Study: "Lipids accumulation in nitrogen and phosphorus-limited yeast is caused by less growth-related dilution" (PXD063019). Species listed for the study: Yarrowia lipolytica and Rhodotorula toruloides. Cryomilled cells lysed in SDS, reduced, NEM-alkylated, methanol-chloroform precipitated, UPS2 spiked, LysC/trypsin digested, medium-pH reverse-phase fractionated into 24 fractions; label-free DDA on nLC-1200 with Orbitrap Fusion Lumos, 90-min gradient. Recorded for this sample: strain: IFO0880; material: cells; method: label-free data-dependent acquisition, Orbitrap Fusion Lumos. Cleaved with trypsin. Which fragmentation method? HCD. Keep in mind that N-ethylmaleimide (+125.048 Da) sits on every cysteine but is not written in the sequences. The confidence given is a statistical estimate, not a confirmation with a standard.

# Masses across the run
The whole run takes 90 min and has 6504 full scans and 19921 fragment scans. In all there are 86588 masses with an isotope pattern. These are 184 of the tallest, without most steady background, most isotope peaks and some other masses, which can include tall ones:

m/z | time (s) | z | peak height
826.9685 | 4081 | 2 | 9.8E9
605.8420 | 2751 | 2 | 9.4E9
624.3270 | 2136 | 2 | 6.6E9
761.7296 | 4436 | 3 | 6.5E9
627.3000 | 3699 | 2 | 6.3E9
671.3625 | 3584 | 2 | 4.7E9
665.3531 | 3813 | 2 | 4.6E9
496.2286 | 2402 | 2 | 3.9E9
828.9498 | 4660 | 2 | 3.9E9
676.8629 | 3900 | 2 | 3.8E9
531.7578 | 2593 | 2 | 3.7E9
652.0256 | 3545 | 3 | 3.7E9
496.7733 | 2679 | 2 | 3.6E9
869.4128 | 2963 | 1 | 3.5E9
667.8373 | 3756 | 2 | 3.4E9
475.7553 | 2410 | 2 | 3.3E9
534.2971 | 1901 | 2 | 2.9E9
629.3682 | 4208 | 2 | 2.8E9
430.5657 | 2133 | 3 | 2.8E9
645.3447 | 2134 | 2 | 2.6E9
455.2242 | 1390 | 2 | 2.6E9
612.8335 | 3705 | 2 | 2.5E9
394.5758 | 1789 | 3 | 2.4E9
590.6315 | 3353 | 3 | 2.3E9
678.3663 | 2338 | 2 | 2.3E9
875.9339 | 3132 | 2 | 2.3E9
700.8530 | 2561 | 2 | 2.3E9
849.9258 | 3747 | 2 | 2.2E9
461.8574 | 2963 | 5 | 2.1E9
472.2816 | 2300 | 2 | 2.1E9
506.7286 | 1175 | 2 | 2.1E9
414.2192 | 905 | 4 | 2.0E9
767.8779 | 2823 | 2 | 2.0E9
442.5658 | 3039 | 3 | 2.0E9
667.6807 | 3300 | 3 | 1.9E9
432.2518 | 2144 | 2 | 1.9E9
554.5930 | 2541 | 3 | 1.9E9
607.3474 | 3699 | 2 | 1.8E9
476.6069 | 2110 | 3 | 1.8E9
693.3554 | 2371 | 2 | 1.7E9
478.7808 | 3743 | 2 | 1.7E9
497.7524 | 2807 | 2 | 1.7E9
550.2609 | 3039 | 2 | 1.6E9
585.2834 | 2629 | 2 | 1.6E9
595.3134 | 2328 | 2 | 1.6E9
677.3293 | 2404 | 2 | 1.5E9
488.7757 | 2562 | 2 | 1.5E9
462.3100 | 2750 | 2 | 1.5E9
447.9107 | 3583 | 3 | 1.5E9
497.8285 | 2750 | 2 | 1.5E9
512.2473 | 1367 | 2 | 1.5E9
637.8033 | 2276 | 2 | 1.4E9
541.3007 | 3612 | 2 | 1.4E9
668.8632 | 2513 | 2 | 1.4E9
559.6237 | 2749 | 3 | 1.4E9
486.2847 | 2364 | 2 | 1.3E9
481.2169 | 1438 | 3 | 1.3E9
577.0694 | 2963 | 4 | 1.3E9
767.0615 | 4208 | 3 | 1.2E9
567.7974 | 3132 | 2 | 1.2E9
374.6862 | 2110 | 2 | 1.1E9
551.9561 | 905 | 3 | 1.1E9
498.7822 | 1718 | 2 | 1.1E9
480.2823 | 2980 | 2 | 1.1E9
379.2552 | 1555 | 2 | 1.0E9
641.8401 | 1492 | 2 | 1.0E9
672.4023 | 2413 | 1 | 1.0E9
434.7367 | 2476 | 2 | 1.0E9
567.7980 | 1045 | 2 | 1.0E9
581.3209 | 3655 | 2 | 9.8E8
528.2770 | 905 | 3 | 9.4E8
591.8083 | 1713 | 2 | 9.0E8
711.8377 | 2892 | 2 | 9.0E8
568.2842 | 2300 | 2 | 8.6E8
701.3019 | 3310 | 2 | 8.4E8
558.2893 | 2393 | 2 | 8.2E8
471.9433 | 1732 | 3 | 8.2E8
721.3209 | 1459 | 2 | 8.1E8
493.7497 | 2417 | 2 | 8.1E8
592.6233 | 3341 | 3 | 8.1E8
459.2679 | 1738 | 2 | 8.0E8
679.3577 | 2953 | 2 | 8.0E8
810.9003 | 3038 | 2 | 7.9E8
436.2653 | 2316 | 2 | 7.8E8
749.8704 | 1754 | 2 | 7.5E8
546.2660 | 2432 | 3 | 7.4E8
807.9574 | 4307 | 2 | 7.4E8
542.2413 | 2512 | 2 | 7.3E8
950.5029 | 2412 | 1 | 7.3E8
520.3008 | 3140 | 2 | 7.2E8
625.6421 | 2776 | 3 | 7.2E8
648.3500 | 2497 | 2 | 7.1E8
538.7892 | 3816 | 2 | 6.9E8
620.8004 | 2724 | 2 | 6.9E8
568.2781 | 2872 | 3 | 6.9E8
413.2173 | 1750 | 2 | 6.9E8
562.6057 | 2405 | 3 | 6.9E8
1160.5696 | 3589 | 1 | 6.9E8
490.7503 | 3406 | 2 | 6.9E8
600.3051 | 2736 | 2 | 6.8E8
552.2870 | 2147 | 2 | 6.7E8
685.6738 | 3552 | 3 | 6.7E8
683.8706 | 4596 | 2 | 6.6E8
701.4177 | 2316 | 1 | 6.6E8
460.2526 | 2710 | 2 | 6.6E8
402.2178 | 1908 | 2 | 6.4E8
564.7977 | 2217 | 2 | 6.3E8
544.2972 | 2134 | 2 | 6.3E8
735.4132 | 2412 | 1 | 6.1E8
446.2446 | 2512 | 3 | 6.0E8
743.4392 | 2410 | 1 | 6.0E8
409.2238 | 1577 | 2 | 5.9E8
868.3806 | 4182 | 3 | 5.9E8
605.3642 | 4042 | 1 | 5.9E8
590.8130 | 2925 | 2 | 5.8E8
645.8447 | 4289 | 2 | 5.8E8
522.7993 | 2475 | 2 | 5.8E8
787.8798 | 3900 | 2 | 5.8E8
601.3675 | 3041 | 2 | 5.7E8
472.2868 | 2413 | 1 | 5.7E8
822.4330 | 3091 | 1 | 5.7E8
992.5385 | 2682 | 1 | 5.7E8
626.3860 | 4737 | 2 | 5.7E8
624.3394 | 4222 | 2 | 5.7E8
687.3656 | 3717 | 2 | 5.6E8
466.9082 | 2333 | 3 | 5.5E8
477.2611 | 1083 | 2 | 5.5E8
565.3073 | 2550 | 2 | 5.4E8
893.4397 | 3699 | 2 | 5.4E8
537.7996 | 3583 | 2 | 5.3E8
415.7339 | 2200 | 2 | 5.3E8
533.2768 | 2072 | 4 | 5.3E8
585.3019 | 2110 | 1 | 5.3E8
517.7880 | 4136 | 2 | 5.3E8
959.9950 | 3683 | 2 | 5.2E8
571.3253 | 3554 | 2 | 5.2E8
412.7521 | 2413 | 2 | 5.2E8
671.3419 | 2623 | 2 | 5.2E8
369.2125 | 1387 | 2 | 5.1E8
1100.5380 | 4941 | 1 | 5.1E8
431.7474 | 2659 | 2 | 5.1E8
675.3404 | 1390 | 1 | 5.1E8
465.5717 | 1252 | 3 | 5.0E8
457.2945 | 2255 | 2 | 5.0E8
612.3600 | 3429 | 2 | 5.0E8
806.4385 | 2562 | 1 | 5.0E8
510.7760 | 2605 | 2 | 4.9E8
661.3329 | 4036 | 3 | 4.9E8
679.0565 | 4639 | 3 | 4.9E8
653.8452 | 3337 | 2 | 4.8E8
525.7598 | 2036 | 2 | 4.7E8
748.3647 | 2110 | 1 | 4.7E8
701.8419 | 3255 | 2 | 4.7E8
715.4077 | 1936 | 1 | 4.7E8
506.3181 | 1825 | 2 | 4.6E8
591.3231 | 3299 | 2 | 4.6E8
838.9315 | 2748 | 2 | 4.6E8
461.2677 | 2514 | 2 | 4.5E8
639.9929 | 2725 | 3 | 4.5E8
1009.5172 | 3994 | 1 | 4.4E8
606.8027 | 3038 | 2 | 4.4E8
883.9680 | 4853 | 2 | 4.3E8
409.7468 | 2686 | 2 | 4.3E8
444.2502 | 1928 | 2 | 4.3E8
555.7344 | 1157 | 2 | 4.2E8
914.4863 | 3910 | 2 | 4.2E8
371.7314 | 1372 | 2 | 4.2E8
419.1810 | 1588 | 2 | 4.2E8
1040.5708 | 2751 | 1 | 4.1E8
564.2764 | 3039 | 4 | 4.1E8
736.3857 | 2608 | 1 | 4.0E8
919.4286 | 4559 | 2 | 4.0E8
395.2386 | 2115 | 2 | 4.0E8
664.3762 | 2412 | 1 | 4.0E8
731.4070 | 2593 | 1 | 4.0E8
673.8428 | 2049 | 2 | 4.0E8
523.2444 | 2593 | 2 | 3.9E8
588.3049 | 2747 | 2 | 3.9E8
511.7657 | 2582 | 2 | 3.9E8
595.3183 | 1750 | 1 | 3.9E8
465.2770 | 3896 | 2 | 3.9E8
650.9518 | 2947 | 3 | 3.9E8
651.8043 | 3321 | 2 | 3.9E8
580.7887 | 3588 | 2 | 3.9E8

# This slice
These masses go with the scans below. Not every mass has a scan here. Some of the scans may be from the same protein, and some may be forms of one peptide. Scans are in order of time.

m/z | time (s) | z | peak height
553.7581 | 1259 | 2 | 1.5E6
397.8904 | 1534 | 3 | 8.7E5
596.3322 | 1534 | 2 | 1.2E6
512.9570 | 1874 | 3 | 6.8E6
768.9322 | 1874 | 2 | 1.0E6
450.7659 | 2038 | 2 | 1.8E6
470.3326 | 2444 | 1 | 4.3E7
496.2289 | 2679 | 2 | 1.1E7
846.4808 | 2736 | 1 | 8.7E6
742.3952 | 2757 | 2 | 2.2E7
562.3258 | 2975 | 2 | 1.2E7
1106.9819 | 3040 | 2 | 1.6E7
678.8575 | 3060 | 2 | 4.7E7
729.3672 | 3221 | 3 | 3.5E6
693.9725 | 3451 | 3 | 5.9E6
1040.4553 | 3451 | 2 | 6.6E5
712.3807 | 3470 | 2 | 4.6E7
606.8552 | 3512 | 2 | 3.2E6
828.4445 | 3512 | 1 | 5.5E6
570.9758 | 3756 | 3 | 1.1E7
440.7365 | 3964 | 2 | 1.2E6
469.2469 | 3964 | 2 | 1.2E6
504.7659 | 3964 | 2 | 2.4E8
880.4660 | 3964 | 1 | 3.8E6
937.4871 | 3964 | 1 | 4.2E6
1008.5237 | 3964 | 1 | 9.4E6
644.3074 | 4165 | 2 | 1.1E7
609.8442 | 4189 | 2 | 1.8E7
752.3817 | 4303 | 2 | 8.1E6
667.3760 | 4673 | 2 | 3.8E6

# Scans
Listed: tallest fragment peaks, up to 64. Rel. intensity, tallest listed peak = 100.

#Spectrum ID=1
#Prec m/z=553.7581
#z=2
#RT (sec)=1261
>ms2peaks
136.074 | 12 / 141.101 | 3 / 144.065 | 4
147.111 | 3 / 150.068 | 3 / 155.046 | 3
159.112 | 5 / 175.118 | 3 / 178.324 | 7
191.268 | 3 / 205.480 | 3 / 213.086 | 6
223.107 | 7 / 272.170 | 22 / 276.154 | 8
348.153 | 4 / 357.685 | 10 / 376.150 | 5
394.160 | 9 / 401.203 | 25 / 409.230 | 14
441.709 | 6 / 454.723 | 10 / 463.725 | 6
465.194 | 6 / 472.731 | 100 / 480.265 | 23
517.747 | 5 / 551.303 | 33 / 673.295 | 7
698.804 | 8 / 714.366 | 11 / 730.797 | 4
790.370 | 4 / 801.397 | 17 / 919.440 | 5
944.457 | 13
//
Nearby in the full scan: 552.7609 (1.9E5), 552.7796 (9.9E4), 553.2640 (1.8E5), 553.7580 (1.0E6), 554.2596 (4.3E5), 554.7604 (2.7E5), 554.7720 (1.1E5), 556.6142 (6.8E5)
Peak labels: none made
Possible peptides: unidentified

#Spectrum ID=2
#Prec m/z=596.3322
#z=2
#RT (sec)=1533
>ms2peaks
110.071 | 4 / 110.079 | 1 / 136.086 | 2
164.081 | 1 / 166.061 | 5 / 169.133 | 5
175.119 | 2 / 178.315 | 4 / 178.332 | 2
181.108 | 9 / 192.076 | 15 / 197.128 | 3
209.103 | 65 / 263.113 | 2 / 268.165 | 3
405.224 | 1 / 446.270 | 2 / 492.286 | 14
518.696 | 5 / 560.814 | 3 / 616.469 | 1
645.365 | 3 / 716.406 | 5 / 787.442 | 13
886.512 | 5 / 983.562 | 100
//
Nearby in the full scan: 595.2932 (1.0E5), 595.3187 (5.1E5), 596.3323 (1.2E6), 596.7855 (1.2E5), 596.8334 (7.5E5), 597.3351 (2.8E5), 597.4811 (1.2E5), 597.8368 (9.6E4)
Peak labels: 175.119 y1+, 446.270 y4+, 645.365 y6+, 716.406 y7+, 787.442 y8+, 886.512 y9+, 983.562 y10+, 492.286 y10++, 560.814 y11++, 209.103 b2+, 405.224 b4+, 181.108 a2+, 169.133 internal PV-CO, 197.128 internal PV, 268.165 internal PVA, 110.071 H immonium
Possible peptides:
  AHPVAAAQSALR, 99%

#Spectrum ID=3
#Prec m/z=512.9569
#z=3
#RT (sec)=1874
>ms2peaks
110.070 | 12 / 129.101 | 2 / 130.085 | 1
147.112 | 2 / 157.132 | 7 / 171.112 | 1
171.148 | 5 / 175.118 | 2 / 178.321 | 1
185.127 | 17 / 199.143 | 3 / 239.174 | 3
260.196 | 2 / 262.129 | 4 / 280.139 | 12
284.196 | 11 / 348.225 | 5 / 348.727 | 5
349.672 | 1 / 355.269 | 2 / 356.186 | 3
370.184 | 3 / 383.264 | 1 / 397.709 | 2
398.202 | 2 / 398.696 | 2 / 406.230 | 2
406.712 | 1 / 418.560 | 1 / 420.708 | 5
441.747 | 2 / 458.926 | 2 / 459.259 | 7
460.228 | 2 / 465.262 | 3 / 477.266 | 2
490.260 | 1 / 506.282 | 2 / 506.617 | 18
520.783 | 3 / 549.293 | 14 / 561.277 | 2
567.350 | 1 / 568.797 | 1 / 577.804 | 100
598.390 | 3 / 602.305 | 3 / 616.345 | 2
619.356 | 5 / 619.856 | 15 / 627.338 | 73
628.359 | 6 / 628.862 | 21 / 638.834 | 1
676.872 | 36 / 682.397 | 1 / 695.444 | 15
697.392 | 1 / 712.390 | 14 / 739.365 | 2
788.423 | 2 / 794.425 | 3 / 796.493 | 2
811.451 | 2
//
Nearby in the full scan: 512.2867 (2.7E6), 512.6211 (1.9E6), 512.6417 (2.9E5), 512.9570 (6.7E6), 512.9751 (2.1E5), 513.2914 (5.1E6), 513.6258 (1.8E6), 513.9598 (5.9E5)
Peak labels: 175.118 y1+, 811.451 y7+, 406.230 y7++, 441.747 y8++, 477.266 y9++, 520.783 y10++, 549.293 y11++, 577.804 y12++, 627.338 y13++, 418.560 y13+++, 676.872 y14++, 712.390 y15++, 185.127 b2+, 284.196 b3+, 383.264 b4+, 794.425 y7-NH3+, 568.797 y12-H2O++, 157.132 a2+, 355.269 a4+, 171.112 internal AV, 171.148 internal VV-CO, 199.143 internal VV
Possible peptides:
  LAVVGGSAAPSQPARR, 99%
Another precursor seems to contribute: AAHPPQHTPPLQLK, 3+, precursor 512.29. Ions: 147.112 y1+, 260.196 y2+, 280.139 b3+, 598.390 y5+, 602.305 b6+, 695.444 y6+, 739.365 b7+, 796.493 y7+

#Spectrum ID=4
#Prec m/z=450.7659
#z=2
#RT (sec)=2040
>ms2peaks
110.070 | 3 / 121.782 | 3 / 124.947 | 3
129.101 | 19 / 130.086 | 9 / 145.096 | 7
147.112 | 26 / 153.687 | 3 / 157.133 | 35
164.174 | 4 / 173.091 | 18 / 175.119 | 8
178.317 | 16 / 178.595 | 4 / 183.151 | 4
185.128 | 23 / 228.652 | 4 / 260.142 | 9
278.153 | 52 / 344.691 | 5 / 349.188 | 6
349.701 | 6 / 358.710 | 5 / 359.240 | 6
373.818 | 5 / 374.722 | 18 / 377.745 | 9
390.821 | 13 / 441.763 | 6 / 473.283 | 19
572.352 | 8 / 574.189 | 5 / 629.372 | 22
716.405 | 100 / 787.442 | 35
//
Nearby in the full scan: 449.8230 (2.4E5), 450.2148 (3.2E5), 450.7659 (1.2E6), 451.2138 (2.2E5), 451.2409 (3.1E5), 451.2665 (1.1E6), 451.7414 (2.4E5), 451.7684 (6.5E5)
Peak labels: 175.119 y1+, 359.240 y3+, 473.283 y4+, 572.352 y5+, 629.372 y6+, 716.405 y7+, 358.710 y7++, 787.442 y8+, 185.128 b2+, 349.701 y7-H2O++, 157.133 a2+, 441.763 prec-H2O++
Possible peptides:
  LASGVNALR, 99%

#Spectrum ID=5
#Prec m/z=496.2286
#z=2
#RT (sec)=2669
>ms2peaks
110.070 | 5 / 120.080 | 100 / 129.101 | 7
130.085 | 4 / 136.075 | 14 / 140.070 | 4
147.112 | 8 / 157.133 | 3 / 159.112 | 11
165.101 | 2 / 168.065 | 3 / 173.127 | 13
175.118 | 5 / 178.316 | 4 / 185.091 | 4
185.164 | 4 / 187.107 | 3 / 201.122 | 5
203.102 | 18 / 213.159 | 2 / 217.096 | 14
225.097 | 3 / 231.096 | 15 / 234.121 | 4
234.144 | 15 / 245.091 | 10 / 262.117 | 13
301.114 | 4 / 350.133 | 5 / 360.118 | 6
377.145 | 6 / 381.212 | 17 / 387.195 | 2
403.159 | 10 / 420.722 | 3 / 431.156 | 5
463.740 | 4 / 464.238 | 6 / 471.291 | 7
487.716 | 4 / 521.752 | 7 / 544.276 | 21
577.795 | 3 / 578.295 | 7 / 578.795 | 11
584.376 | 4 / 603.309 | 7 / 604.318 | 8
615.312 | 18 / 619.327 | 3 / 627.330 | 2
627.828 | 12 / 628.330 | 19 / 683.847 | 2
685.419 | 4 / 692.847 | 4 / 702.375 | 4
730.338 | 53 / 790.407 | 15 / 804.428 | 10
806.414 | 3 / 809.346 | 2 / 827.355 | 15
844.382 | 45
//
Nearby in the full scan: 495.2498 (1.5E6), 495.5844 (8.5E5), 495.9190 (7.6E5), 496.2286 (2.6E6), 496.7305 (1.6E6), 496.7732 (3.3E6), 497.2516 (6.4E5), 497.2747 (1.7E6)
Peak labels: 147.112 y1+, 234.144 y2+, 381.212 y3+, 544.276 y4+, 615.312 y5+, 730.338 y6+, 844.382 y7+, 262.117 b2+, 377.145 b3+, 129.101 y1-H2O+, 130.085 y1-NH3+, 827.355 y7-NH3+, 245.091 b2-NH3+, 360.118 b3-NH3+, 431.156 b4-NH3+, 234.121 a2+, 487.716 prec-NH3++, 301.114 internal NDA, 350.133 internal DAY, 120.080 F immonium, 136.075 Y immonium
Possible peptides:
  FNDAYFSK, 99%

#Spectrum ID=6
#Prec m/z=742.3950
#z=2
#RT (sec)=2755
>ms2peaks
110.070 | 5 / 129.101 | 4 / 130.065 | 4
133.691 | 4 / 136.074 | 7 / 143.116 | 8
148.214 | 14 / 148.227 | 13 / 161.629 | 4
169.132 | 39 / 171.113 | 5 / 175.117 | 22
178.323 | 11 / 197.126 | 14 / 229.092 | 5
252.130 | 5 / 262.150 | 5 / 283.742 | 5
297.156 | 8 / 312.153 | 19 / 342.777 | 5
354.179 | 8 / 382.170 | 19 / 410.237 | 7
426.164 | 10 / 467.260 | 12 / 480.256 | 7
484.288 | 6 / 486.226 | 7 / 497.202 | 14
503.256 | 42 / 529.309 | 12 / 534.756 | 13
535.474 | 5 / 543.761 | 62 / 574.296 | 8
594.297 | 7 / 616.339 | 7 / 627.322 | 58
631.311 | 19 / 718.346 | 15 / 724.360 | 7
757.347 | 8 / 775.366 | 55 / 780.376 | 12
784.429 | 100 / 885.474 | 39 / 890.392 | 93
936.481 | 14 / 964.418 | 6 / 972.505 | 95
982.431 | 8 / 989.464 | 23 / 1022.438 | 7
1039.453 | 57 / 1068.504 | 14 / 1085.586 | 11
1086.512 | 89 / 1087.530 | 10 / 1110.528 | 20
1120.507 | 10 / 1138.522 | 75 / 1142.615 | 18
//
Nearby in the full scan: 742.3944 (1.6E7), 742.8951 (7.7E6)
Peak labels: 175.117 y1+, 262.150 y2+, 529.309 y5+, 616.339 y6+, 784.429 y8+, 885.474 y9+, 972.505 y10+, 1085.586 y11+, 1142.615 y12+, 171.113 b2+, 382.170 b5-NH3+, 780.376 b9-NH3+, 143.116 a2+, 229.092 internal GNG
Possible peptides:
  GLGNGLSTPASPAVSR, 99%

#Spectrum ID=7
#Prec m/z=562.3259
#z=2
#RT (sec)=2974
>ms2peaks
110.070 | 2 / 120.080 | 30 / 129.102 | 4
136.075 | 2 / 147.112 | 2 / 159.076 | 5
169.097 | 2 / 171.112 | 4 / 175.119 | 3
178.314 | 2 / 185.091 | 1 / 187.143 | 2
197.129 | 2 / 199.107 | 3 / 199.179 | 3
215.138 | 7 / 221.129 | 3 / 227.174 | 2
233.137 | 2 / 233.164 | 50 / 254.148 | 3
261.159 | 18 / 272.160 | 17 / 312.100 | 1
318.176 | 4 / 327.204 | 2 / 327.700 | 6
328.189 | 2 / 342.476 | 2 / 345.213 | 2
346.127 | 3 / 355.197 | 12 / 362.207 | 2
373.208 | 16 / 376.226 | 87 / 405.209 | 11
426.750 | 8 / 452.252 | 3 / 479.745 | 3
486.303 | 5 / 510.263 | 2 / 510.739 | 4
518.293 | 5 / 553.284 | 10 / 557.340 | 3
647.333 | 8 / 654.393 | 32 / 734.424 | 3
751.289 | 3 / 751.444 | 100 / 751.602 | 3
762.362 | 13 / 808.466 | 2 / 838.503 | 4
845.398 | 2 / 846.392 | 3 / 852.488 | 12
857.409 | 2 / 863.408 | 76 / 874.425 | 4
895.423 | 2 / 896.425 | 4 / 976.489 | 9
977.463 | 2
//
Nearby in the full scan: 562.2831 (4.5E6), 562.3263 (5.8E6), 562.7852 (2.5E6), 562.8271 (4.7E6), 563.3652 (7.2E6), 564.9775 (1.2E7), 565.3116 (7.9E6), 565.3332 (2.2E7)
Peak labels: 175.119 y1+, 486.303 y4+, 557.340 y5+, 654.393 y6+, 327.700 y6++, 751.444 y7+, 376.226 y7++, 852.488 y8+, 426.750 y8++, 159.076 b2+, 272.160 b3+, 373.208 b4+, 734.424 y7-NH3+, 254.148 b3-H2O+, 355.197 b4-H2O+, 452.252 b5-H2O+, 345.213 a4+, 169.097 internal PA, 171.112 internal GL, 187.143 internal LT-CO, 197.129 internal LT-H2O, 199.107 internal TP, 215.138 internal LT
Possible peptides:
  TGLTPPAPTIR, 99%
Another precursor seems to contribute: FLTDEISGNK, 2+, precursor 562.28. Ions: 147.112 y1+, 261.159 b2+, 318.176 y3+, 362.207 b3+, 405.209 y4+, 518.293 y5+, 647.333 y6+, 762.362 y7+, 863.408 b8+, 976.489 y9+

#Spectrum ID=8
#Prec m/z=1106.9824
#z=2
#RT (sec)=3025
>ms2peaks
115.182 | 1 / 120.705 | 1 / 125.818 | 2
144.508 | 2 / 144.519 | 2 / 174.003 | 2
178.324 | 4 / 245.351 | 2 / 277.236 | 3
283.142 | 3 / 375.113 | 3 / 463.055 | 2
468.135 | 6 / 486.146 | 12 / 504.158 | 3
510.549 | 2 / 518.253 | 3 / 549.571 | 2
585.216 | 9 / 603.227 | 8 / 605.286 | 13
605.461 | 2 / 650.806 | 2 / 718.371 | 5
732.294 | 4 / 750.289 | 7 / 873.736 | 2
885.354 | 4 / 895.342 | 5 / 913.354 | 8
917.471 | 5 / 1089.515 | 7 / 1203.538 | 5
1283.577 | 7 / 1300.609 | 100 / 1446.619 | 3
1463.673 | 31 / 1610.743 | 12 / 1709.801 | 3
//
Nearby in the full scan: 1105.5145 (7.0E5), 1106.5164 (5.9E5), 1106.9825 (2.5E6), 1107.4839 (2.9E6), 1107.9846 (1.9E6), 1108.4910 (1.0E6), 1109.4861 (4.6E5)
Peak labels: 518.253 y4+, 605.286 y5+, 718.371 y6+, 917.471 y8+, 1089.515 y10+, 1203.538 y11+, 1300.609 y12+, 650.806 y12++, 1463.673 y13+, 1610.743 y14+, 1709.801 y15+, 504.158 b5+, 603.227 b6+, 750.289 b7+, 913.354 b8+, 1283.577 y12-NH3+, 486.146 b5-H2O+, 585.216 b6-H2O+, 732.294 b7-H2O+, 895.342 b8-H2O+, 885.354 a8+, 375.113 internal DGSD
Possible peptides:
  EDGSDVFYPNGDAQISQENK, 99%

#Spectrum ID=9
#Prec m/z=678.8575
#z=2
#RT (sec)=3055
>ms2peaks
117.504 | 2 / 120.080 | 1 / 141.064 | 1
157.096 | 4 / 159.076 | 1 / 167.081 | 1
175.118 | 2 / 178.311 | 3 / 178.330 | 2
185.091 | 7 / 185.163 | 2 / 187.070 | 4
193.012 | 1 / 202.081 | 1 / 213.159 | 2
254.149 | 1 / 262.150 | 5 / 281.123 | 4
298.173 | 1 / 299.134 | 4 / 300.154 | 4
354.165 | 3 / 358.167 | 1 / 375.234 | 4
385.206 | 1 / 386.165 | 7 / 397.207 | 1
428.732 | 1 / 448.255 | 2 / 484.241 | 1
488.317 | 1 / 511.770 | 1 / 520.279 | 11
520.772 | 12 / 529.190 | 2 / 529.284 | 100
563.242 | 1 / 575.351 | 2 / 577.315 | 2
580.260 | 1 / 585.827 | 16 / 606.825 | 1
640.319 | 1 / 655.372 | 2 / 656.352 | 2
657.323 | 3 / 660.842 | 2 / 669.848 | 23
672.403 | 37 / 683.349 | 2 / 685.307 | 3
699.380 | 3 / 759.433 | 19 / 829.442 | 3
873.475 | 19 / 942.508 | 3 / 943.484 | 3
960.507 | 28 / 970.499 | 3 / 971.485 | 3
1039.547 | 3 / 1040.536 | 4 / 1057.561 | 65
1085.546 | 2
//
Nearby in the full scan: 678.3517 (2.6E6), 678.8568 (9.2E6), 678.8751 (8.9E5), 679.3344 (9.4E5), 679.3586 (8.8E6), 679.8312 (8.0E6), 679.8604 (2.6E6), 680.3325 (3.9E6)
Peak labels: 175.118 y1+, 262.150 y2+, 375.234 y3+, 488.317 y4+, 575.351 y5+, 672.403 y6+, 759.433 y7+, 873.475 y8+, 960.507 y9+, 1057.561 y10+, 529.284 y10++, 585.827 y11++, 187.070 b2+, 300.154 b3+, 397.207 b4+, 484.241 b5+, 685.307 b7+, 655.372 y6-NH3+, 428.732 y8-NH3++, 943.484 y9-NH3+, 1039.547 y10-H2O+, 1040.536 y10-NH3+, 520.279 y10-H2O++, 520.772 y10-NH3++, 577.315 y11-NH3++, 159.076 a2+, 669.848 prec-H2O++, 157.096 internal PS-CO, 167.081 internal PS-H2O, 185.091 internal PS, 202.081 internal SN, 281.123 internal PSN-H2O, 298.173 internal LPS, 299.134 internal PSN, 385.206 internal SPSL, 386.165 internal PSNS
Possible peptides:
  ADLPSNSPSLLSR, 99%

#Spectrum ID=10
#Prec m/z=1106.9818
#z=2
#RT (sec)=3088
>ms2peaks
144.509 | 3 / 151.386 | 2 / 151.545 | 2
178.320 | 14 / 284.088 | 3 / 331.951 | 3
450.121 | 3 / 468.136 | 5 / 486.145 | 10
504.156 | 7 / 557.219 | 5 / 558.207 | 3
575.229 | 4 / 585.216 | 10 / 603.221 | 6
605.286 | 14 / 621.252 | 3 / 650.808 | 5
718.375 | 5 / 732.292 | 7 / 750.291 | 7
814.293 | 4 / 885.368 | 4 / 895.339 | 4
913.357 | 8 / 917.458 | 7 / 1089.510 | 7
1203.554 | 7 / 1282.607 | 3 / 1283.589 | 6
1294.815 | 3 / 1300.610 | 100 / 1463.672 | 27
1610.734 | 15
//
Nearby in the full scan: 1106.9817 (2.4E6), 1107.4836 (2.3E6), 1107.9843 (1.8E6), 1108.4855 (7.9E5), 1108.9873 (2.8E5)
Same precursor as scan 8. The peaks in common include scan 8's y6+, y8+, y10+, y11+, y12+, y12++, y13+ and y14+.
Peak labels: 605.286 y5+, 718.375 y6+, 917.458 y8+, 1089.510 y10+, 1203.554 y11+, 1300.610 y12+, 650.808 y12++, 1463.672 y13+, 1610.734 y14+, 504.156 b5+, 603.221 b6+, 750.291 b7+, 913.357 b8+, 1282.607 y12-H2O+, 1283.589 y12-NH3+, 284.088 b3-H2O+, 486.145 b5-H2O+, 585.216 b6-H2O+, 895.339 b8-H2O+, 575.229 a6+
Possible peptides:
  EDGSDVFYPNGDAQISQENK, 90%

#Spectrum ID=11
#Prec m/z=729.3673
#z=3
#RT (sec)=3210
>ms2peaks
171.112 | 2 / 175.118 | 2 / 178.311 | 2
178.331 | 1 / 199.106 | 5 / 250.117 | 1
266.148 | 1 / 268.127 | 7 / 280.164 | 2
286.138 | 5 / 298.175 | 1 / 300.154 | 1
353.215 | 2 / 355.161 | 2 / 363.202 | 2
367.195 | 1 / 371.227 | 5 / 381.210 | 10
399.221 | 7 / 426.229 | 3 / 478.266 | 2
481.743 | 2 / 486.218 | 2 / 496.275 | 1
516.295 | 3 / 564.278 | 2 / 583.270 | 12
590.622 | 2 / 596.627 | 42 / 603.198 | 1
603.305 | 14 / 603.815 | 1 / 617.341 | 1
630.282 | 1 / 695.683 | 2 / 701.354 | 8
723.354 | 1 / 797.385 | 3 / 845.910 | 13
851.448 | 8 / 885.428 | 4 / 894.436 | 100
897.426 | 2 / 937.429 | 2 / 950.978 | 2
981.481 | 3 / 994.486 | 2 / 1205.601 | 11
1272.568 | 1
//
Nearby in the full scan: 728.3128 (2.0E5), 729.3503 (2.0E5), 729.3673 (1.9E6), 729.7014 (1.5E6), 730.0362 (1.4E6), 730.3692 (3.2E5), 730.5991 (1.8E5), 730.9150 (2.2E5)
Peak labels: 175.118 y1+, 516.295 y4+, 617.341 y5+, 851.448 y7+, 426.229 y7++, 1205.601 y10+, 603.305 y10++, 797.385 y14++, 845.910 y15++, 894.436 y16++, 950.978 y17++, 994.486 y18++, 695.683 y19+++, 199.106 b2+, 286.138 b3+, 399.221 b4+, 496.275 b5+, 981.481 b10+, 481.743 y8-NH3++, 885.428 y16-H2O++, 268.127 b3-H2O+, 381.210 b4-H2O+, 478.266 b5-H2O+, 171.112 a2+, 371.227 a4+, 723.354 prec-H2O+++, 266.148 internal PPA, 280.164 internal PSL-H2O, 298.175 internal PSL, 355.161 internal PEQ, 367.195 internal PPAT, 486.218 internal PATTD, 583.270 internal PPATTD
Possible peptides:
  TPSLPPATTDPEQPHTPLMR, 99%

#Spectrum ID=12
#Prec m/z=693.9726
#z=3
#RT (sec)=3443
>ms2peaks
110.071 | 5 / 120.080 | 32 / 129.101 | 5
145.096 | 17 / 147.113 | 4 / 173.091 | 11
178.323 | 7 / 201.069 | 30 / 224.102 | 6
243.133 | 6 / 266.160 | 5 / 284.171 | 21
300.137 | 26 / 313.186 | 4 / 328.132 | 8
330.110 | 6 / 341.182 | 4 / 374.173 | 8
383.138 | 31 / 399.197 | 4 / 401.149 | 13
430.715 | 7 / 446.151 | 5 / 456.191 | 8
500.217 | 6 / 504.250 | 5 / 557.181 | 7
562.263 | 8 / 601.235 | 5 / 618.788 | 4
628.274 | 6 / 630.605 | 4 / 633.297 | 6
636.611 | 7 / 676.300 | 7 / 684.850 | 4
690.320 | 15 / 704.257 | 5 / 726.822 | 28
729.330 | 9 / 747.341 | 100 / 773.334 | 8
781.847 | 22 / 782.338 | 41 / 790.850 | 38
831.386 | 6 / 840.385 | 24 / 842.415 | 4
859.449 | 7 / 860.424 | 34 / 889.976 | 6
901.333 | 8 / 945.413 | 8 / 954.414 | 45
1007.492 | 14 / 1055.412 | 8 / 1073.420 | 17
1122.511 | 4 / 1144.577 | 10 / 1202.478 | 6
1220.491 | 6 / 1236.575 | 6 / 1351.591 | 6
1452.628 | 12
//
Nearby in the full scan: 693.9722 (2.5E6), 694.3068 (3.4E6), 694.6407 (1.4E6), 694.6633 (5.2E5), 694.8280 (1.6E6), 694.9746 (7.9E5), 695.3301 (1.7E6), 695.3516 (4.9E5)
Peak labels: 147.113 y1+, 284.171 y2+, 399.197 y3+, 562.263 y4+, 633.297 y5+, 690.320 y6+, 747.341 y7+, 374.173 y7++, 860.424 y8+, 430.715 y8++, 1007.492 y9+, 504.250 y9++, 1122.511 y10+, 1236.575 y11+, 618.788 y11++, 1351.591 y12+, 676.300 y12++, 1452.628 y13+, 726.822 y13++, 790.850 y14++, 840.385 y15++, 954.414 y16++, 636.611 y16+++, 173.091 b2+, 401.149 b3+, 500.217 b4+, 628.274 b5+, 729.330 b6+, 1073.420 b9+, 1220.491 b10+, 129.101 y1-H2O+, 266.160 y2-H2O+, 842.415 y8-H2O+, 781.847 y14-H2O++, 782.338 y14-NH3++, 831.386 y15-H2O++, 945.413 y16-H2O++, 383.138 b3-H2O+, 1055.412 b9-H2O+, 1202.478 b10-H2O+, 145.096 a2+, 300.137 internal CV-CO, 328.132 internal CV, 330.110 internal TC, 446.151 internal TDND, 456.191 internal CVQ, 110.071 H immonium, 120.080 F immonium
Possible peptides:
  ATCVQTDNDFLGGAYDHK, 99%

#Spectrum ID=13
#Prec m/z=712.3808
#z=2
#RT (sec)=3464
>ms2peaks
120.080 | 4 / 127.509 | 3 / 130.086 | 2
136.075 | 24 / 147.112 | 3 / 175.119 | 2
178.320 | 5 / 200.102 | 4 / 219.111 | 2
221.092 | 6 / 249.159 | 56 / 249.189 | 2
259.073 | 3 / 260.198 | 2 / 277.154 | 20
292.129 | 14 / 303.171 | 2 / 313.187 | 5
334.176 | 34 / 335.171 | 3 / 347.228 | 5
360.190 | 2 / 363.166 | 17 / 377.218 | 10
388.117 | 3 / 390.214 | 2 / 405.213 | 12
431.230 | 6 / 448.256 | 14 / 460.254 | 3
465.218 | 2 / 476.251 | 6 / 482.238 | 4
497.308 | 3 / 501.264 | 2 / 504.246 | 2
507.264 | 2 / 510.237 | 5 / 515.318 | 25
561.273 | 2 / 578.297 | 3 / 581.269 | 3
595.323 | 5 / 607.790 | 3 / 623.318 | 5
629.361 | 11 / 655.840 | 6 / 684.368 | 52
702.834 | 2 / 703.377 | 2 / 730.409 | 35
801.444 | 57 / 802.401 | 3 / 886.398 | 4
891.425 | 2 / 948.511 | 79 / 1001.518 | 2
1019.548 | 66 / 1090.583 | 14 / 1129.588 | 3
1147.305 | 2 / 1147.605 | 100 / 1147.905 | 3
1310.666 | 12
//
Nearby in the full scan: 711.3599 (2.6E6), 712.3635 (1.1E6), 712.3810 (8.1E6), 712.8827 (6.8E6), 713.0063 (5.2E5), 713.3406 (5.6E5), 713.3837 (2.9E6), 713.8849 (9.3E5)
Peak labels: 147.112 y1+, 260.198 y2+, 347.228 y3+, 515.318 y5+, 629.361 y6+, 730.409 y7+, 801.444 y8+, 948.511 y9+, 1019.548 y10+, 1090.583 y11+, 1147.605 y12+, 1310.666 y13+, 655.840 y13++, 277.154 b2+, 334.176 b3+, 405.213 b4+, 476.251 b5+, 623.318 b6+, 130.086 y1-NH3+, 497.308 y5-H2O+, 1129.588 y12-H2O+, 891.425 b9-H2O+, 249.159 a2+, 377.218 a4+, 448.256 a5+, 595.323 a6+, 703.377 prec-H2O++, 200.102 internal GAA, 219.111 internal AF, 221.092 internal YG, 292.129 internal YGA, 363.166 internal YGAA, 120.080 F immonium, 136.075 Y immonium
Possible peptides:
  IYGAAFATNPASLK, 99%

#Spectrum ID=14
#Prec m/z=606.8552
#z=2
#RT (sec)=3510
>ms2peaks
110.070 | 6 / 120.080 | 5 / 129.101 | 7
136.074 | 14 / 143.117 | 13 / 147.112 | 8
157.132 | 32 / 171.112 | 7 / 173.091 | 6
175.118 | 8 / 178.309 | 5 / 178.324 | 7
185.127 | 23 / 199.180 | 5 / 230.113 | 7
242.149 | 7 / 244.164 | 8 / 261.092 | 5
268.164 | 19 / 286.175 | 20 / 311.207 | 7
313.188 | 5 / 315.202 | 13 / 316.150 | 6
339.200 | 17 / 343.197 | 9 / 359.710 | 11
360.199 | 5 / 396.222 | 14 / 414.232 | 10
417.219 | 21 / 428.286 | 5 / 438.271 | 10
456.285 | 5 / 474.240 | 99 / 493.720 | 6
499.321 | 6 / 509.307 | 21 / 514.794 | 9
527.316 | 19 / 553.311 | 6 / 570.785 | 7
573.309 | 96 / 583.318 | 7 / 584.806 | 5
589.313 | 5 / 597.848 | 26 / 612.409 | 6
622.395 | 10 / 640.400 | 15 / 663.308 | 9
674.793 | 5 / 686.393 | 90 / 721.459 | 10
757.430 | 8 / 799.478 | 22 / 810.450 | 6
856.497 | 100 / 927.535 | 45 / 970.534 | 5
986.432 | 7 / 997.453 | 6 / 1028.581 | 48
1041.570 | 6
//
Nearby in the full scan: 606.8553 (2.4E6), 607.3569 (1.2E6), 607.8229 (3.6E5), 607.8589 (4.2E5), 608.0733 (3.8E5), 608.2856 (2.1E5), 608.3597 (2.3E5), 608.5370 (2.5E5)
Peak labels: 175.118 y1+, 360.199 y3+, 417.219 y4+, 474.240 y5+, 573.309 y6+, 686.393 y7+, 799.478 y8+, 856.497 y9+, 927.535 y10+, 1028.581 y11+, 514.794 y11++, 185.127 b2+, 286.175 b3+, 414.232 b5+, 527.316 b6+, 640.400 b7+, 268.164 b3-H2O+, 339.200 b4-H2O+, 396.222 b5-H2O+, 509.307 b6-H2O+, 622.395 b7-H2O+, 721.459 b8-H2O+, 157.132 a2+, 499.321 a6+, 612.409 a7+, 597.848 prec-H2O++, 143.117 internal GL-CO, 171.112 internal GL, 173.091 internal TA, 230.113 internal TAG, 242.149 internal AGL, 343.197 internal LTAG
Possible peptides:
  ALTAGLLVGGANR, 99%

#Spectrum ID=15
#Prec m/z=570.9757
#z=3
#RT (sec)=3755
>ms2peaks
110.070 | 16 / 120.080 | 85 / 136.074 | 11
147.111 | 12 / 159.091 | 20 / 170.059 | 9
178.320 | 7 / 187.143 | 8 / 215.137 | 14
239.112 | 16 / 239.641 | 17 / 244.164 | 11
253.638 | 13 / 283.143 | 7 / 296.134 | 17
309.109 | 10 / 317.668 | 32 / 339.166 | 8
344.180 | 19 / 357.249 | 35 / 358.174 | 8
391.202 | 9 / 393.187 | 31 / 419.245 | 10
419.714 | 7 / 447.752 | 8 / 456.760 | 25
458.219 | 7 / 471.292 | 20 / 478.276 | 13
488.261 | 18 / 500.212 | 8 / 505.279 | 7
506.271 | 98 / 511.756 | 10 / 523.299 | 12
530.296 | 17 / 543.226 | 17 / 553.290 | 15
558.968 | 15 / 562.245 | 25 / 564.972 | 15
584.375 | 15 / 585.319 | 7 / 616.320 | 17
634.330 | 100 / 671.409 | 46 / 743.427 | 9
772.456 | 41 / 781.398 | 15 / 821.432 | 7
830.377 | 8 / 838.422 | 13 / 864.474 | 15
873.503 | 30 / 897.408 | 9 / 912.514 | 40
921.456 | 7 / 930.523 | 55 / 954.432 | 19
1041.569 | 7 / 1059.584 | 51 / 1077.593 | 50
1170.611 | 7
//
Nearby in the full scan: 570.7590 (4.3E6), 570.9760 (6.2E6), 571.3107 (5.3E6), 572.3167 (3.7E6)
Peak labels: 147.111 y1+, 357.249 y3+, 471.292 y4+, 584.375 y5+, 671.409 y6+, 772.456 y7+, 873.503 y8+, 930.523 y9+, 1077.593 y10+, 239.112 b2+, 296.134 b3+, 393.187 b4+, 506.271 b5+, 253.638 b5++, 634.330 b6+, 317.668 b6++, 781.398 b7+, 391.202 b7++, 838.422 b8+, 419.714 b8++, 912.514 y9-H2O+, 456.760 y9-H2O++, 1059.584 y10-H2O+, 530.296 y10-H2O++, 488.261 b5-H2O+, 616.320 b6-H2O+, 921.456 b9-H2O+, 511.756 b10-H2O++, 478.276 a5+, 564.972 prec-H2O+++, 110.070 H immonium, 120.080 F immonium
Possible peptides:
  HTGPIQFGTTSLNPLK, 99%

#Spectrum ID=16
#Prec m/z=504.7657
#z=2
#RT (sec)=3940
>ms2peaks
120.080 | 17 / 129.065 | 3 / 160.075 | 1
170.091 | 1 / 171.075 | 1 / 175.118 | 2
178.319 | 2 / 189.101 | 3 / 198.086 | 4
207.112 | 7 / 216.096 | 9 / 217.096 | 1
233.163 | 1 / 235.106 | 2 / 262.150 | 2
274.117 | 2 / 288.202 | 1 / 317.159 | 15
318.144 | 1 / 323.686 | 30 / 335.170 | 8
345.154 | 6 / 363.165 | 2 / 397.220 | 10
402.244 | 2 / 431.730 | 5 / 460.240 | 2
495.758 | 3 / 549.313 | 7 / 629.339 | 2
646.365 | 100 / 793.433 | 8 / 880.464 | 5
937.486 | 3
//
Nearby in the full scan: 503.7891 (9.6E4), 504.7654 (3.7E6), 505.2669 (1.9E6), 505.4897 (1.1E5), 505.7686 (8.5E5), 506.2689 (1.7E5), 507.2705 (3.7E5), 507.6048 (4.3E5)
Peak labels: 175.118 y1+, 288.202 y2+, 402.244 y3+, 549.313 y4+, 646.365 y5+, 323.686 y5++, 793.433 y6+, 397.220 y6++, 880.464 y7+, 937.486 y8+, 129.065 b2+, 216.096 b3+, 363.165 b4+, 629.339 y5-NH3+, 431.730 y7-H2O++, 460.240 y8-H2O++, 198.086 b3-H2O+, 345.154 b4-H2O+, 335.170 a4+, 495.758 prec-H2O++, 207.112 internal SF-CO, 217.096 internal SF-H2O, 235.106 internal SF, 120.080 F immonium
Possible peptides:
  AGSFPFNLR, 99%

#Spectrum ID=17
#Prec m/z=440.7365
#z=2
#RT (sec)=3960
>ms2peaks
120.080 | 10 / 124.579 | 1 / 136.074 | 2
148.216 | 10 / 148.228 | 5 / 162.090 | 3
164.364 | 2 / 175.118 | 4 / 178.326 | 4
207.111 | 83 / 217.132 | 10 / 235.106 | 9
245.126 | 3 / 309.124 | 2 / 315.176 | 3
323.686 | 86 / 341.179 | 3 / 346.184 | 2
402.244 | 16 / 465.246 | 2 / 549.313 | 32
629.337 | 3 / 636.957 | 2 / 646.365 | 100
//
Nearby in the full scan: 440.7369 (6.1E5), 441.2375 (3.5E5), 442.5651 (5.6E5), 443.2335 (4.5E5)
Against scan 16, the neutral mass is about 128.06 Da lighter. The two peak together, so the shorter may have broken off the longer in the ion source. Recurring here: scan 16's y1+, y3+, y4+, y5+ and y5++. Shifted by that mass: that scan's b4+ to 235.106 (b2+ here).
Peak labels: 175.118 y1+, 402.244 y3+, 549.313 y4+, 646.365 y5+, 323.686 y5++, 235.106 b2+, 629.337 y5-NH3+, 315.176 y5-NH3++, 207.111 a2+, 217.132 internal FP-CO, 245.126 internal FP, 120.080 F immonium
Possible peptides:
  SFPFNLR, 95%

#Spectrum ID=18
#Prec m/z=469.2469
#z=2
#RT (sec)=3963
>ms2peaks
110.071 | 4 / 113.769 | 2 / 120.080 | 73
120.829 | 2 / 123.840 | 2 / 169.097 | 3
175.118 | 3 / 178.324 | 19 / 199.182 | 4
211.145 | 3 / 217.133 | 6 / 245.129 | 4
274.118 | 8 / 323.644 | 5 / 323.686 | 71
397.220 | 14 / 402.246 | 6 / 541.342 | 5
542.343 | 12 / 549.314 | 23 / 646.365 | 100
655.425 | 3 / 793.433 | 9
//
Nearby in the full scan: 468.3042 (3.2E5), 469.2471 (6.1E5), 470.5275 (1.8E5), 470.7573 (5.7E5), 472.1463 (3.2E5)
Compared with scan 17, the neutral mass is about 57.02 Da heavier. The two peak together, so the shorter may have broken off the longer in the ion source. Shared peaks include scan 17's y1+, y3+, y4+, y5+ and y5++.
Peak labels: 175.118 y1+, 402.246 y3+, 549.314 y4+, 646.365 y5+, 323.686 y5++, 793.433 y6+, 397.220 y6++, 274.118 b3-H2O+, 217.133 internal FP-CO, 245.129 internal FP, 120.080 F immonium
Possible peptides:
  GSFPFNLR, 99%

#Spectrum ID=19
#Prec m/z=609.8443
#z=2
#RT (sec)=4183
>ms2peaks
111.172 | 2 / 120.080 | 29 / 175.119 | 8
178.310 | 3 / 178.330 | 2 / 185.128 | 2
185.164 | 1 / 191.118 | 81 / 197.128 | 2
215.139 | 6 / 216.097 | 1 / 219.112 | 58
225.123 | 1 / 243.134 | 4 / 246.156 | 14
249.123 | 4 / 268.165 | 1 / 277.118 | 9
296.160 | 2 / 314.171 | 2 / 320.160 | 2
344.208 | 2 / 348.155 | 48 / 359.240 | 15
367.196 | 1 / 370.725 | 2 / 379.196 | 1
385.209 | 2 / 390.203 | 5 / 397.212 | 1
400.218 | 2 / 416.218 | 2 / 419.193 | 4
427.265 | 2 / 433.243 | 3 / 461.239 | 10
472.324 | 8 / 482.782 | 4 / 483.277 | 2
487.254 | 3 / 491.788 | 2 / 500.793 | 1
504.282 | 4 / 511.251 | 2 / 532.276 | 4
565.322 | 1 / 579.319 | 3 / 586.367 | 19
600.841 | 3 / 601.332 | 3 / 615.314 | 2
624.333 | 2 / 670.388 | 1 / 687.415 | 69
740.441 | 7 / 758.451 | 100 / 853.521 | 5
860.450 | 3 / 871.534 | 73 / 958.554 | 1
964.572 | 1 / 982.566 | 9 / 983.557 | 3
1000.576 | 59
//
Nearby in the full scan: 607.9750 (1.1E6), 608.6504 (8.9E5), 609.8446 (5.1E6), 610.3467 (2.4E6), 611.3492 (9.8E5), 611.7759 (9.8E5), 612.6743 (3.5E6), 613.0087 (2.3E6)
Peak labels: 175.119 y1+, 246.156 y2+, 359.240 y3+, 472.324 y4+, 586.367 y5+, 687.415 y6+, 344.208 y6++, 758.451 y7+, 871.534 y8+, 1000.576 y9+, 500.793 y9++, 219.112 b2+, 348.155 b3+, 461.239 b4+, 532.276 b5+, 860.450 b8+, 670.388 y6-NH3+, 740.441 y7-H2O+, 370.725 y7-H2O++, 853.521 y8-H2O+, 427.265 y8-H2O++, 982.566 y9-H2O+, 983.557 y9-NH3+, 491.788 y9-H2O++, 565.322 y10-H2O++, 615.314 b6-H2O+, 191.118 a2+, 320.160 a3+, 433.243 a4+, 504.282 a5+, 600.841 prec-H2O++, 601.332 prec-NH3++, 185.128 internal LA, 215.139 internal EL-CO, 216.097 internal TN, 225.123 internal EL-H2O, 243.134 internal EL, 249.123 internal FE-CO, 277.118 internal FE, 296.160 internal ELA-H2O, 314.171 internal ELA, 390.203 internal FEL, 400.218 internal LATN, 120.080 F immonium
Possible peptides:
  AFELATNIIAR, 99%

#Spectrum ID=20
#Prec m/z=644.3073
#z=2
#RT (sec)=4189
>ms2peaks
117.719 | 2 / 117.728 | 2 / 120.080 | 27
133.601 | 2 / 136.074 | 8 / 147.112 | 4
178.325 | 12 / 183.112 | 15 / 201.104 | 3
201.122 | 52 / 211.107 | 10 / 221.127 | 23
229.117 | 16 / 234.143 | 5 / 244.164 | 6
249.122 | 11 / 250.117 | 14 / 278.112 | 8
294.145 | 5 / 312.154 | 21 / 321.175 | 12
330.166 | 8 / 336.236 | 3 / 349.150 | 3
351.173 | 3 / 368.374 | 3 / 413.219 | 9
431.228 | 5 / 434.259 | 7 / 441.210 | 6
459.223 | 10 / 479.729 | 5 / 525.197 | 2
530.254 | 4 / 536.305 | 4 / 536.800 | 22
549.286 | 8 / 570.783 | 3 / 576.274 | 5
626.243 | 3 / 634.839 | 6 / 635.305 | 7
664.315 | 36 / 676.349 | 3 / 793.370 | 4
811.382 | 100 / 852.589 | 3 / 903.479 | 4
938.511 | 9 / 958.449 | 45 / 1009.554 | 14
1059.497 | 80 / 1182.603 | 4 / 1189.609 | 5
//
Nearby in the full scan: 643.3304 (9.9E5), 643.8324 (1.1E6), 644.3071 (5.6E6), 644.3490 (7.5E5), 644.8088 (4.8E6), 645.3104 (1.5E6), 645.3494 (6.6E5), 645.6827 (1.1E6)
Peak labels: 147.112 y1+, 234.143 y2+, 321.175 y3+, 434.259 y4+, 549.286 y5+, 664.315 y6+, 811.382 y7+, 958.449 y8+, 479.729 y8++, 1059.497 y9+, 530.254 y9++, 229.117 b2+, 330.166 b3+, 793.370 y7-H2O+, 570.783 y10-H2O++, 211.107 b2-H2O+, 312.154 b3-H2O+, 459.223 b4-H2O+, 201.122 a2+, 635.305 prec-H2O++, 221.127 internal TF-CO, 249.122 internal TF, 525.197 internal FFDD, 120.080 F immonium
Possible peptides:
  EVTFFDDLSSK, 99%

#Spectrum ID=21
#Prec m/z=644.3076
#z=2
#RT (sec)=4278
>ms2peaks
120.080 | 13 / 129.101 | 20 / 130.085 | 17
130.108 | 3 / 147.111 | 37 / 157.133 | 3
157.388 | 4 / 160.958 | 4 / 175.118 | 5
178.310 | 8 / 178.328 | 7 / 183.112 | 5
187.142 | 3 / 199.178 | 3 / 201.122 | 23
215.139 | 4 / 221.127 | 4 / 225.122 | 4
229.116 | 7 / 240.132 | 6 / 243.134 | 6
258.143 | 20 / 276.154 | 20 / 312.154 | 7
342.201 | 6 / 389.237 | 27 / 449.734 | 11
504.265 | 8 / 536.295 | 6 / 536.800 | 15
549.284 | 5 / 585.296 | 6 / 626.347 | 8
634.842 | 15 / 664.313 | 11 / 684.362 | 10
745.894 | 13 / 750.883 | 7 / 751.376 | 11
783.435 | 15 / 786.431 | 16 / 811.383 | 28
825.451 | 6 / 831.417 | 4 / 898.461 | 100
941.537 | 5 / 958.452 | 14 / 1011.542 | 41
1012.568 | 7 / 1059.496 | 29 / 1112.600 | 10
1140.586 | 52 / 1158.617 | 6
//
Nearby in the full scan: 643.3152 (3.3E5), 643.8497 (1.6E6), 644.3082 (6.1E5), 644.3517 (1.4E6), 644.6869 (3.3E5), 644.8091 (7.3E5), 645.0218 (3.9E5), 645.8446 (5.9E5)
Same precursor as scan 20. Shared peaks include scan 20's b2+, y1+, y5+, y6+, y7+, y8+ and y9+.
Peak labels: 147.111 y1+, 549.284 y5+, 664.313 y6+, 811.383 y7+, 958.452 y8+, 1059.496 y9+, 229.116 b2+, 129.101 y1-H2O+, 130.085 y1-NH3+, 312.154 b3-H2O+, 201.122 a2+, 120.080 F immonium
Possible peptides:
  EVTFFDDLSSK, 99%

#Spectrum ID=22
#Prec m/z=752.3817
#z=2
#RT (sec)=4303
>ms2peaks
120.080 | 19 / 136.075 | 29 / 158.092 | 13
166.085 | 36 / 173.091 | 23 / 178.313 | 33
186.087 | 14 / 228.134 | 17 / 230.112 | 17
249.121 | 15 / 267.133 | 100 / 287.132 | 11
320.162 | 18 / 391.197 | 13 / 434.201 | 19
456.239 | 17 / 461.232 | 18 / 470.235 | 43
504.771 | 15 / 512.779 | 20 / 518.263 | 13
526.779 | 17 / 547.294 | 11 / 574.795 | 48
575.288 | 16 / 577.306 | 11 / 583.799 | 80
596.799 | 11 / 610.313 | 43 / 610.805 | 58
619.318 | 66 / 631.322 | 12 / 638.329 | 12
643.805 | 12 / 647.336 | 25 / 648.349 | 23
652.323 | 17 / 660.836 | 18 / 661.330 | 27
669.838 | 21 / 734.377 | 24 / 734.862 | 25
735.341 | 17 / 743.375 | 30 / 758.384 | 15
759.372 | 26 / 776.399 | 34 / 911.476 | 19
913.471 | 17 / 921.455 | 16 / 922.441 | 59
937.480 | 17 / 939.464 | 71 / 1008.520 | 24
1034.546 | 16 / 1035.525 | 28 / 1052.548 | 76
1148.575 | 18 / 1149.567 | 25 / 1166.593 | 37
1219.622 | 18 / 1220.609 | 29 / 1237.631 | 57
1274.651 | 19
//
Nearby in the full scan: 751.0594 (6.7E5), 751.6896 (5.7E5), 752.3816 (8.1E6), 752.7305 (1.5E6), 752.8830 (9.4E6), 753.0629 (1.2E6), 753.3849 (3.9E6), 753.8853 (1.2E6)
Peak labels: 166.085 y1+, 267.133 y2+, 1274.651 y11+, 230.112 b2+, 577.306 b5+, 648.349 b6+, 776.399 b7+, 939.464 b8+, 470.235 b8++, 1052.548 b9+, 526.779 b9++, 1166.593 b10+, 583.799 b10++, 1237.631 b11+, 619.318 b11++, 669.838 b12++, 249.121 y2-H2O+, 320.162 y3-H2O+, 434.201 y4-H2O+, 631.322 b6-NH3+, 758.384 b7-H2O+, 759.372 b7-NH3+, 921.455 b8-H2O+, 922.441 b8-NH3+, 461.232 b8-H2O++, 1034.546 b9-H2O+, 1035.525 b9-NH3+, 518.263 b9-NH3++, 1148.575 b10-H2O+, 1149.567 b10-NH3+, 574.795 b10-H2O++, 575.288 b10-NH3++, 1219.622 b11-H2O+, 1220.609 b11-NH3+, 610.313 b11-H2O++, 610.805 b11-NH3++, 660.836 b12-H2O++, 661.330 b12-NH3++, 743.375 prec-H2O++, 158.092 internal NA-CO, 173.091 internal AT, 186.087 internal NA, 228.134 internal LN, 287.132 internal NAT, 391.197 internal YLN, 547.294 internal PHLAQ, 120.080 F immonium, 136.075 Y immonium
Possible peptides:
  QTPHLAQYLNATF, 99%

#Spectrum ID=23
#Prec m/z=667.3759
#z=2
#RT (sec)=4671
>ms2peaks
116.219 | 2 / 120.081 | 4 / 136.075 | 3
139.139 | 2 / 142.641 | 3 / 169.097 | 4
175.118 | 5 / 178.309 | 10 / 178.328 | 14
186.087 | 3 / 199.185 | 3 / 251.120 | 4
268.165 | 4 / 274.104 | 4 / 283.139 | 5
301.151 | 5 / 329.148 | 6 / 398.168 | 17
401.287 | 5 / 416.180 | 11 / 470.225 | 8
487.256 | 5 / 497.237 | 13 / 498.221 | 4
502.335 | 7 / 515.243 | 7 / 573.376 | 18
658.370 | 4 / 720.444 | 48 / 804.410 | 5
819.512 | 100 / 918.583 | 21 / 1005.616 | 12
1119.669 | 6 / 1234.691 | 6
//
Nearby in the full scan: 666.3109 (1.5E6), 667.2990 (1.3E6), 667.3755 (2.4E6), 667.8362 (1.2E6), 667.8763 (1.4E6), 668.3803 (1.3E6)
Peak labels: 175.118 y1+, 401.287 y3+, 502.335 y4+, 573.376 y5+, 720.444 y6+, 819.512 y7+, 918.583 y8+, 1005.616 y9+, 1119.669 y10+, 1234.691 y11+, 329.148 b3+, 416.180 b4+, 515.243 b5+, 398.168 b4-H2O+, 497.237 b5-H2O+, 498.221 b5-NH3+, 301.151 a3+, 487.256 a5+, 658.370 prec-H2O++, 120.081 F immonium
Possible peptides:
  VDNSVVFATLIR, 99%

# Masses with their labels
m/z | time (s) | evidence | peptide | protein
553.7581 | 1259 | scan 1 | not assigned | -
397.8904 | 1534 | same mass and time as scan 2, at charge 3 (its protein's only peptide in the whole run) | AHPVAAAQSALR | BY PROTMAP: gi|472587746|gb|EMS25242.1| zinc finger, RING-type domain containing protein [Rhodosporidium toruloides NP11] gi|647398806|emb|CDR43040.1| RHTO0S07e07118g1_1 [Rhodosporidium toruloides] (A0A0K3CHL8) (rests on one peptide)
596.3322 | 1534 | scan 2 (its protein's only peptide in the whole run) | AHPVAAAQSALR | BY PROTMAP: gi|472587746|gb|EMS25242.1| zinc finger, RING-type domain containing protein [Rhodosporidium toruloides NP11] gi|647398806|emb|CDR43040.1| RHTO0S07e07118g1_1 [Rhodosporidium toruloides] (A0A0K3CHL8) (rests on one peptide)
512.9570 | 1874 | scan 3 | LAVVGGSAAPSQPARR | BY PROTMAP: gi|472586793|gb|EMS24312.1| WW/Rsp5/WWP domain containing protein [Rhodosporidium toruloides NP11] gi|647398206|emb|CDR41880.1| RHTO0S06e07426g1_1 [Rhodosporidium toruloides] (A0A0K3CC88)
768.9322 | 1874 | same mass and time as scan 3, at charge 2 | LAVVGGSAAPSQPARR | BY PROTMAP: gi|472586793|gb|EMS24312.1| WW/Rsp5/WWP domain containing protein [Rhodosporidium toruloides NP11] gi|647398206|emb|CDR41880.1| RHTO0S06e07426g1_1 [Rhodosporidium toruloides] (A0A0K3CC88)
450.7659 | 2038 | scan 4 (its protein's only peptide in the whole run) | LASGVNALR | RHTO0S05e10154g1_1 (A0A061B1X9) (rests on one peptide)
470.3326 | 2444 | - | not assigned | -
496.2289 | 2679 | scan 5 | FNDAYFSK | RHTO0S22e02014g1_1 (A0A061BGF8)
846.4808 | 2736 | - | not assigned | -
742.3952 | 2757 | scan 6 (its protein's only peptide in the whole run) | GLGNGLSTPASPAVSR | Putative late endosome to vacuole transport-related protein (A0A2T0AEC4) (rests on one peptide)
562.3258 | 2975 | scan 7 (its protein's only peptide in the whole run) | TGLTPPAPTIR | non-specific serine/threonine protein kinase (A0A0K3CT02) (rests on one peptide)
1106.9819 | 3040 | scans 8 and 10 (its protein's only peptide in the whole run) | EDGSDVFYPNGDAQISQENK | RHTO0S04e09758g1_1 (A0A061AQ89) (rests on one peptide)
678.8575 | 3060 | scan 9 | ADLPSNSPSLLSR | BY PROTMAP: gi|472586793|gb|EMS24312.1| WW/Rsp5/WWP domain containing protein [Rhodosporidium toruloides NP11] gi|647398206|emb|CDR41880.1| RHTO0S06e07426g1_1 [Rhodosporidium toruloides] (A0A0K3CC88)
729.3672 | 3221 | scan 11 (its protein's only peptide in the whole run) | TPSLPPATTDPEQPHTPLMR | BY PROTMAP: gi|342319417|gb|EGU11366.1| tRNA guanine-N7-methyltransferase subunit TRM82 [Rhodotorula glutinis ATCC 204091] (A0A0K3CJP8) (rests on one peptide)
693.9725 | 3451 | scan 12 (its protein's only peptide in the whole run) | ATCVQTDNDFLGGAYDHK | Protein CPL1-like domain-containing protein (A0A511KG94) (rests on one peptide)
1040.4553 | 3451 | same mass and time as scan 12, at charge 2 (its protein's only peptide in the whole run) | ATCVQTDNDFLGGAYDHK | Protein CPL1-like domain-containing protein (A0A511KG94) (rests on one peptide)
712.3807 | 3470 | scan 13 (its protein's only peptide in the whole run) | IYGAAFATNPASLK | FGENESH: predicted gene_16.144 protein (A0A0K3CRC9) (rests on one peptide)
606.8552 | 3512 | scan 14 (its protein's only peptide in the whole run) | ALTAGLLVGGANR | ATP-dependent RNA helicase (A0A0K3CE24) (rests on one peptide)
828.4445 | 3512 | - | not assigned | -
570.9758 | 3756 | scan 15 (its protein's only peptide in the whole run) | HTGPIQFGTTSLNPLK | Cdk-related kinase 1 (A0A511K942) (rests on one peptide)
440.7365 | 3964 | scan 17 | SFPFNLR | RHTO0S03e05490g1_1 (A0A061AS41)
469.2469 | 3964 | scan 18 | GSFPFNLR | RHTO0S03e05490g1_1 (A0A061AS41)
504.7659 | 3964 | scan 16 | AGSFPFNLR | RHTO0S03e05490g1_1 (A0A061AS41)
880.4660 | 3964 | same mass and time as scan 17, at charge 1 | SFPFNLR | RHTO0S03e05490g1_1 (A0A061AS41)
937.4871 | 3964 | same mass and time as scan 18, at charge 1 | GSFPFNLR | RHTO0S03e05490g1_1 (A0A061AS41)
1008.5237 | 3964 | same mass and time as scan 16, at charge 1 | AGSFPFNLR | RHTO0S03e05490g1_1 (A0A061AS41)
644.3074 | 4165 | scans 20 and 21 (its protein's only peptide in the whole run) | EVTFFDDLSSK | Transcription regulator PAB1642 (A0A511KA25) (rests on one peptide)
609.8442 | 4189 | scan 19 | AFELATNIIAR | ornithine decarboxylase (A0A511KRL7)
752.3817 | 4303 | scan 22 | QTPHLAQYLNATF | RHTO0S22e02014g1_1 (A0A061BGF8)
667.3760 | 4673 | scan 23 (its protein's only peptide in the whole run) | VDNSVVFATLIR | RHTO0S20e01552g1_1 (A0A061BHF0) (rests on one peptide)

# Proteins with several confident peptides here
- Scans 3 and 9: 2 peptides of BY PROTMAP: gi|472586793|gb|EMS24312.1| WW/Rsp5/WWP domain containing protein [Rhodosporidium toruloides NP11] gi|647398206|emb|CDR41880.1| RHTO0S06e07426g1_1 [Rhodosporidium toruloides] (FGENESH: predicted gene_3.477, A0A0K3CC88). These scans cover residues 479-494 and 884-896 of its 937 residues.
- Scans 5 and 22: 2 peptides of RHTO0S22e02014g1_1 (RHTO0S_22e02014g, A0A061BGF8). These scans cover residues 140-147 and 191-203 of its 216 residues.
- Scans 16, 17 and 18: 3 peptides of RHTO0S03e05490g1_1 (RHTO0S_03e05490g, A0A061AS41). These scans cover residues 279-287 of its 383 residues.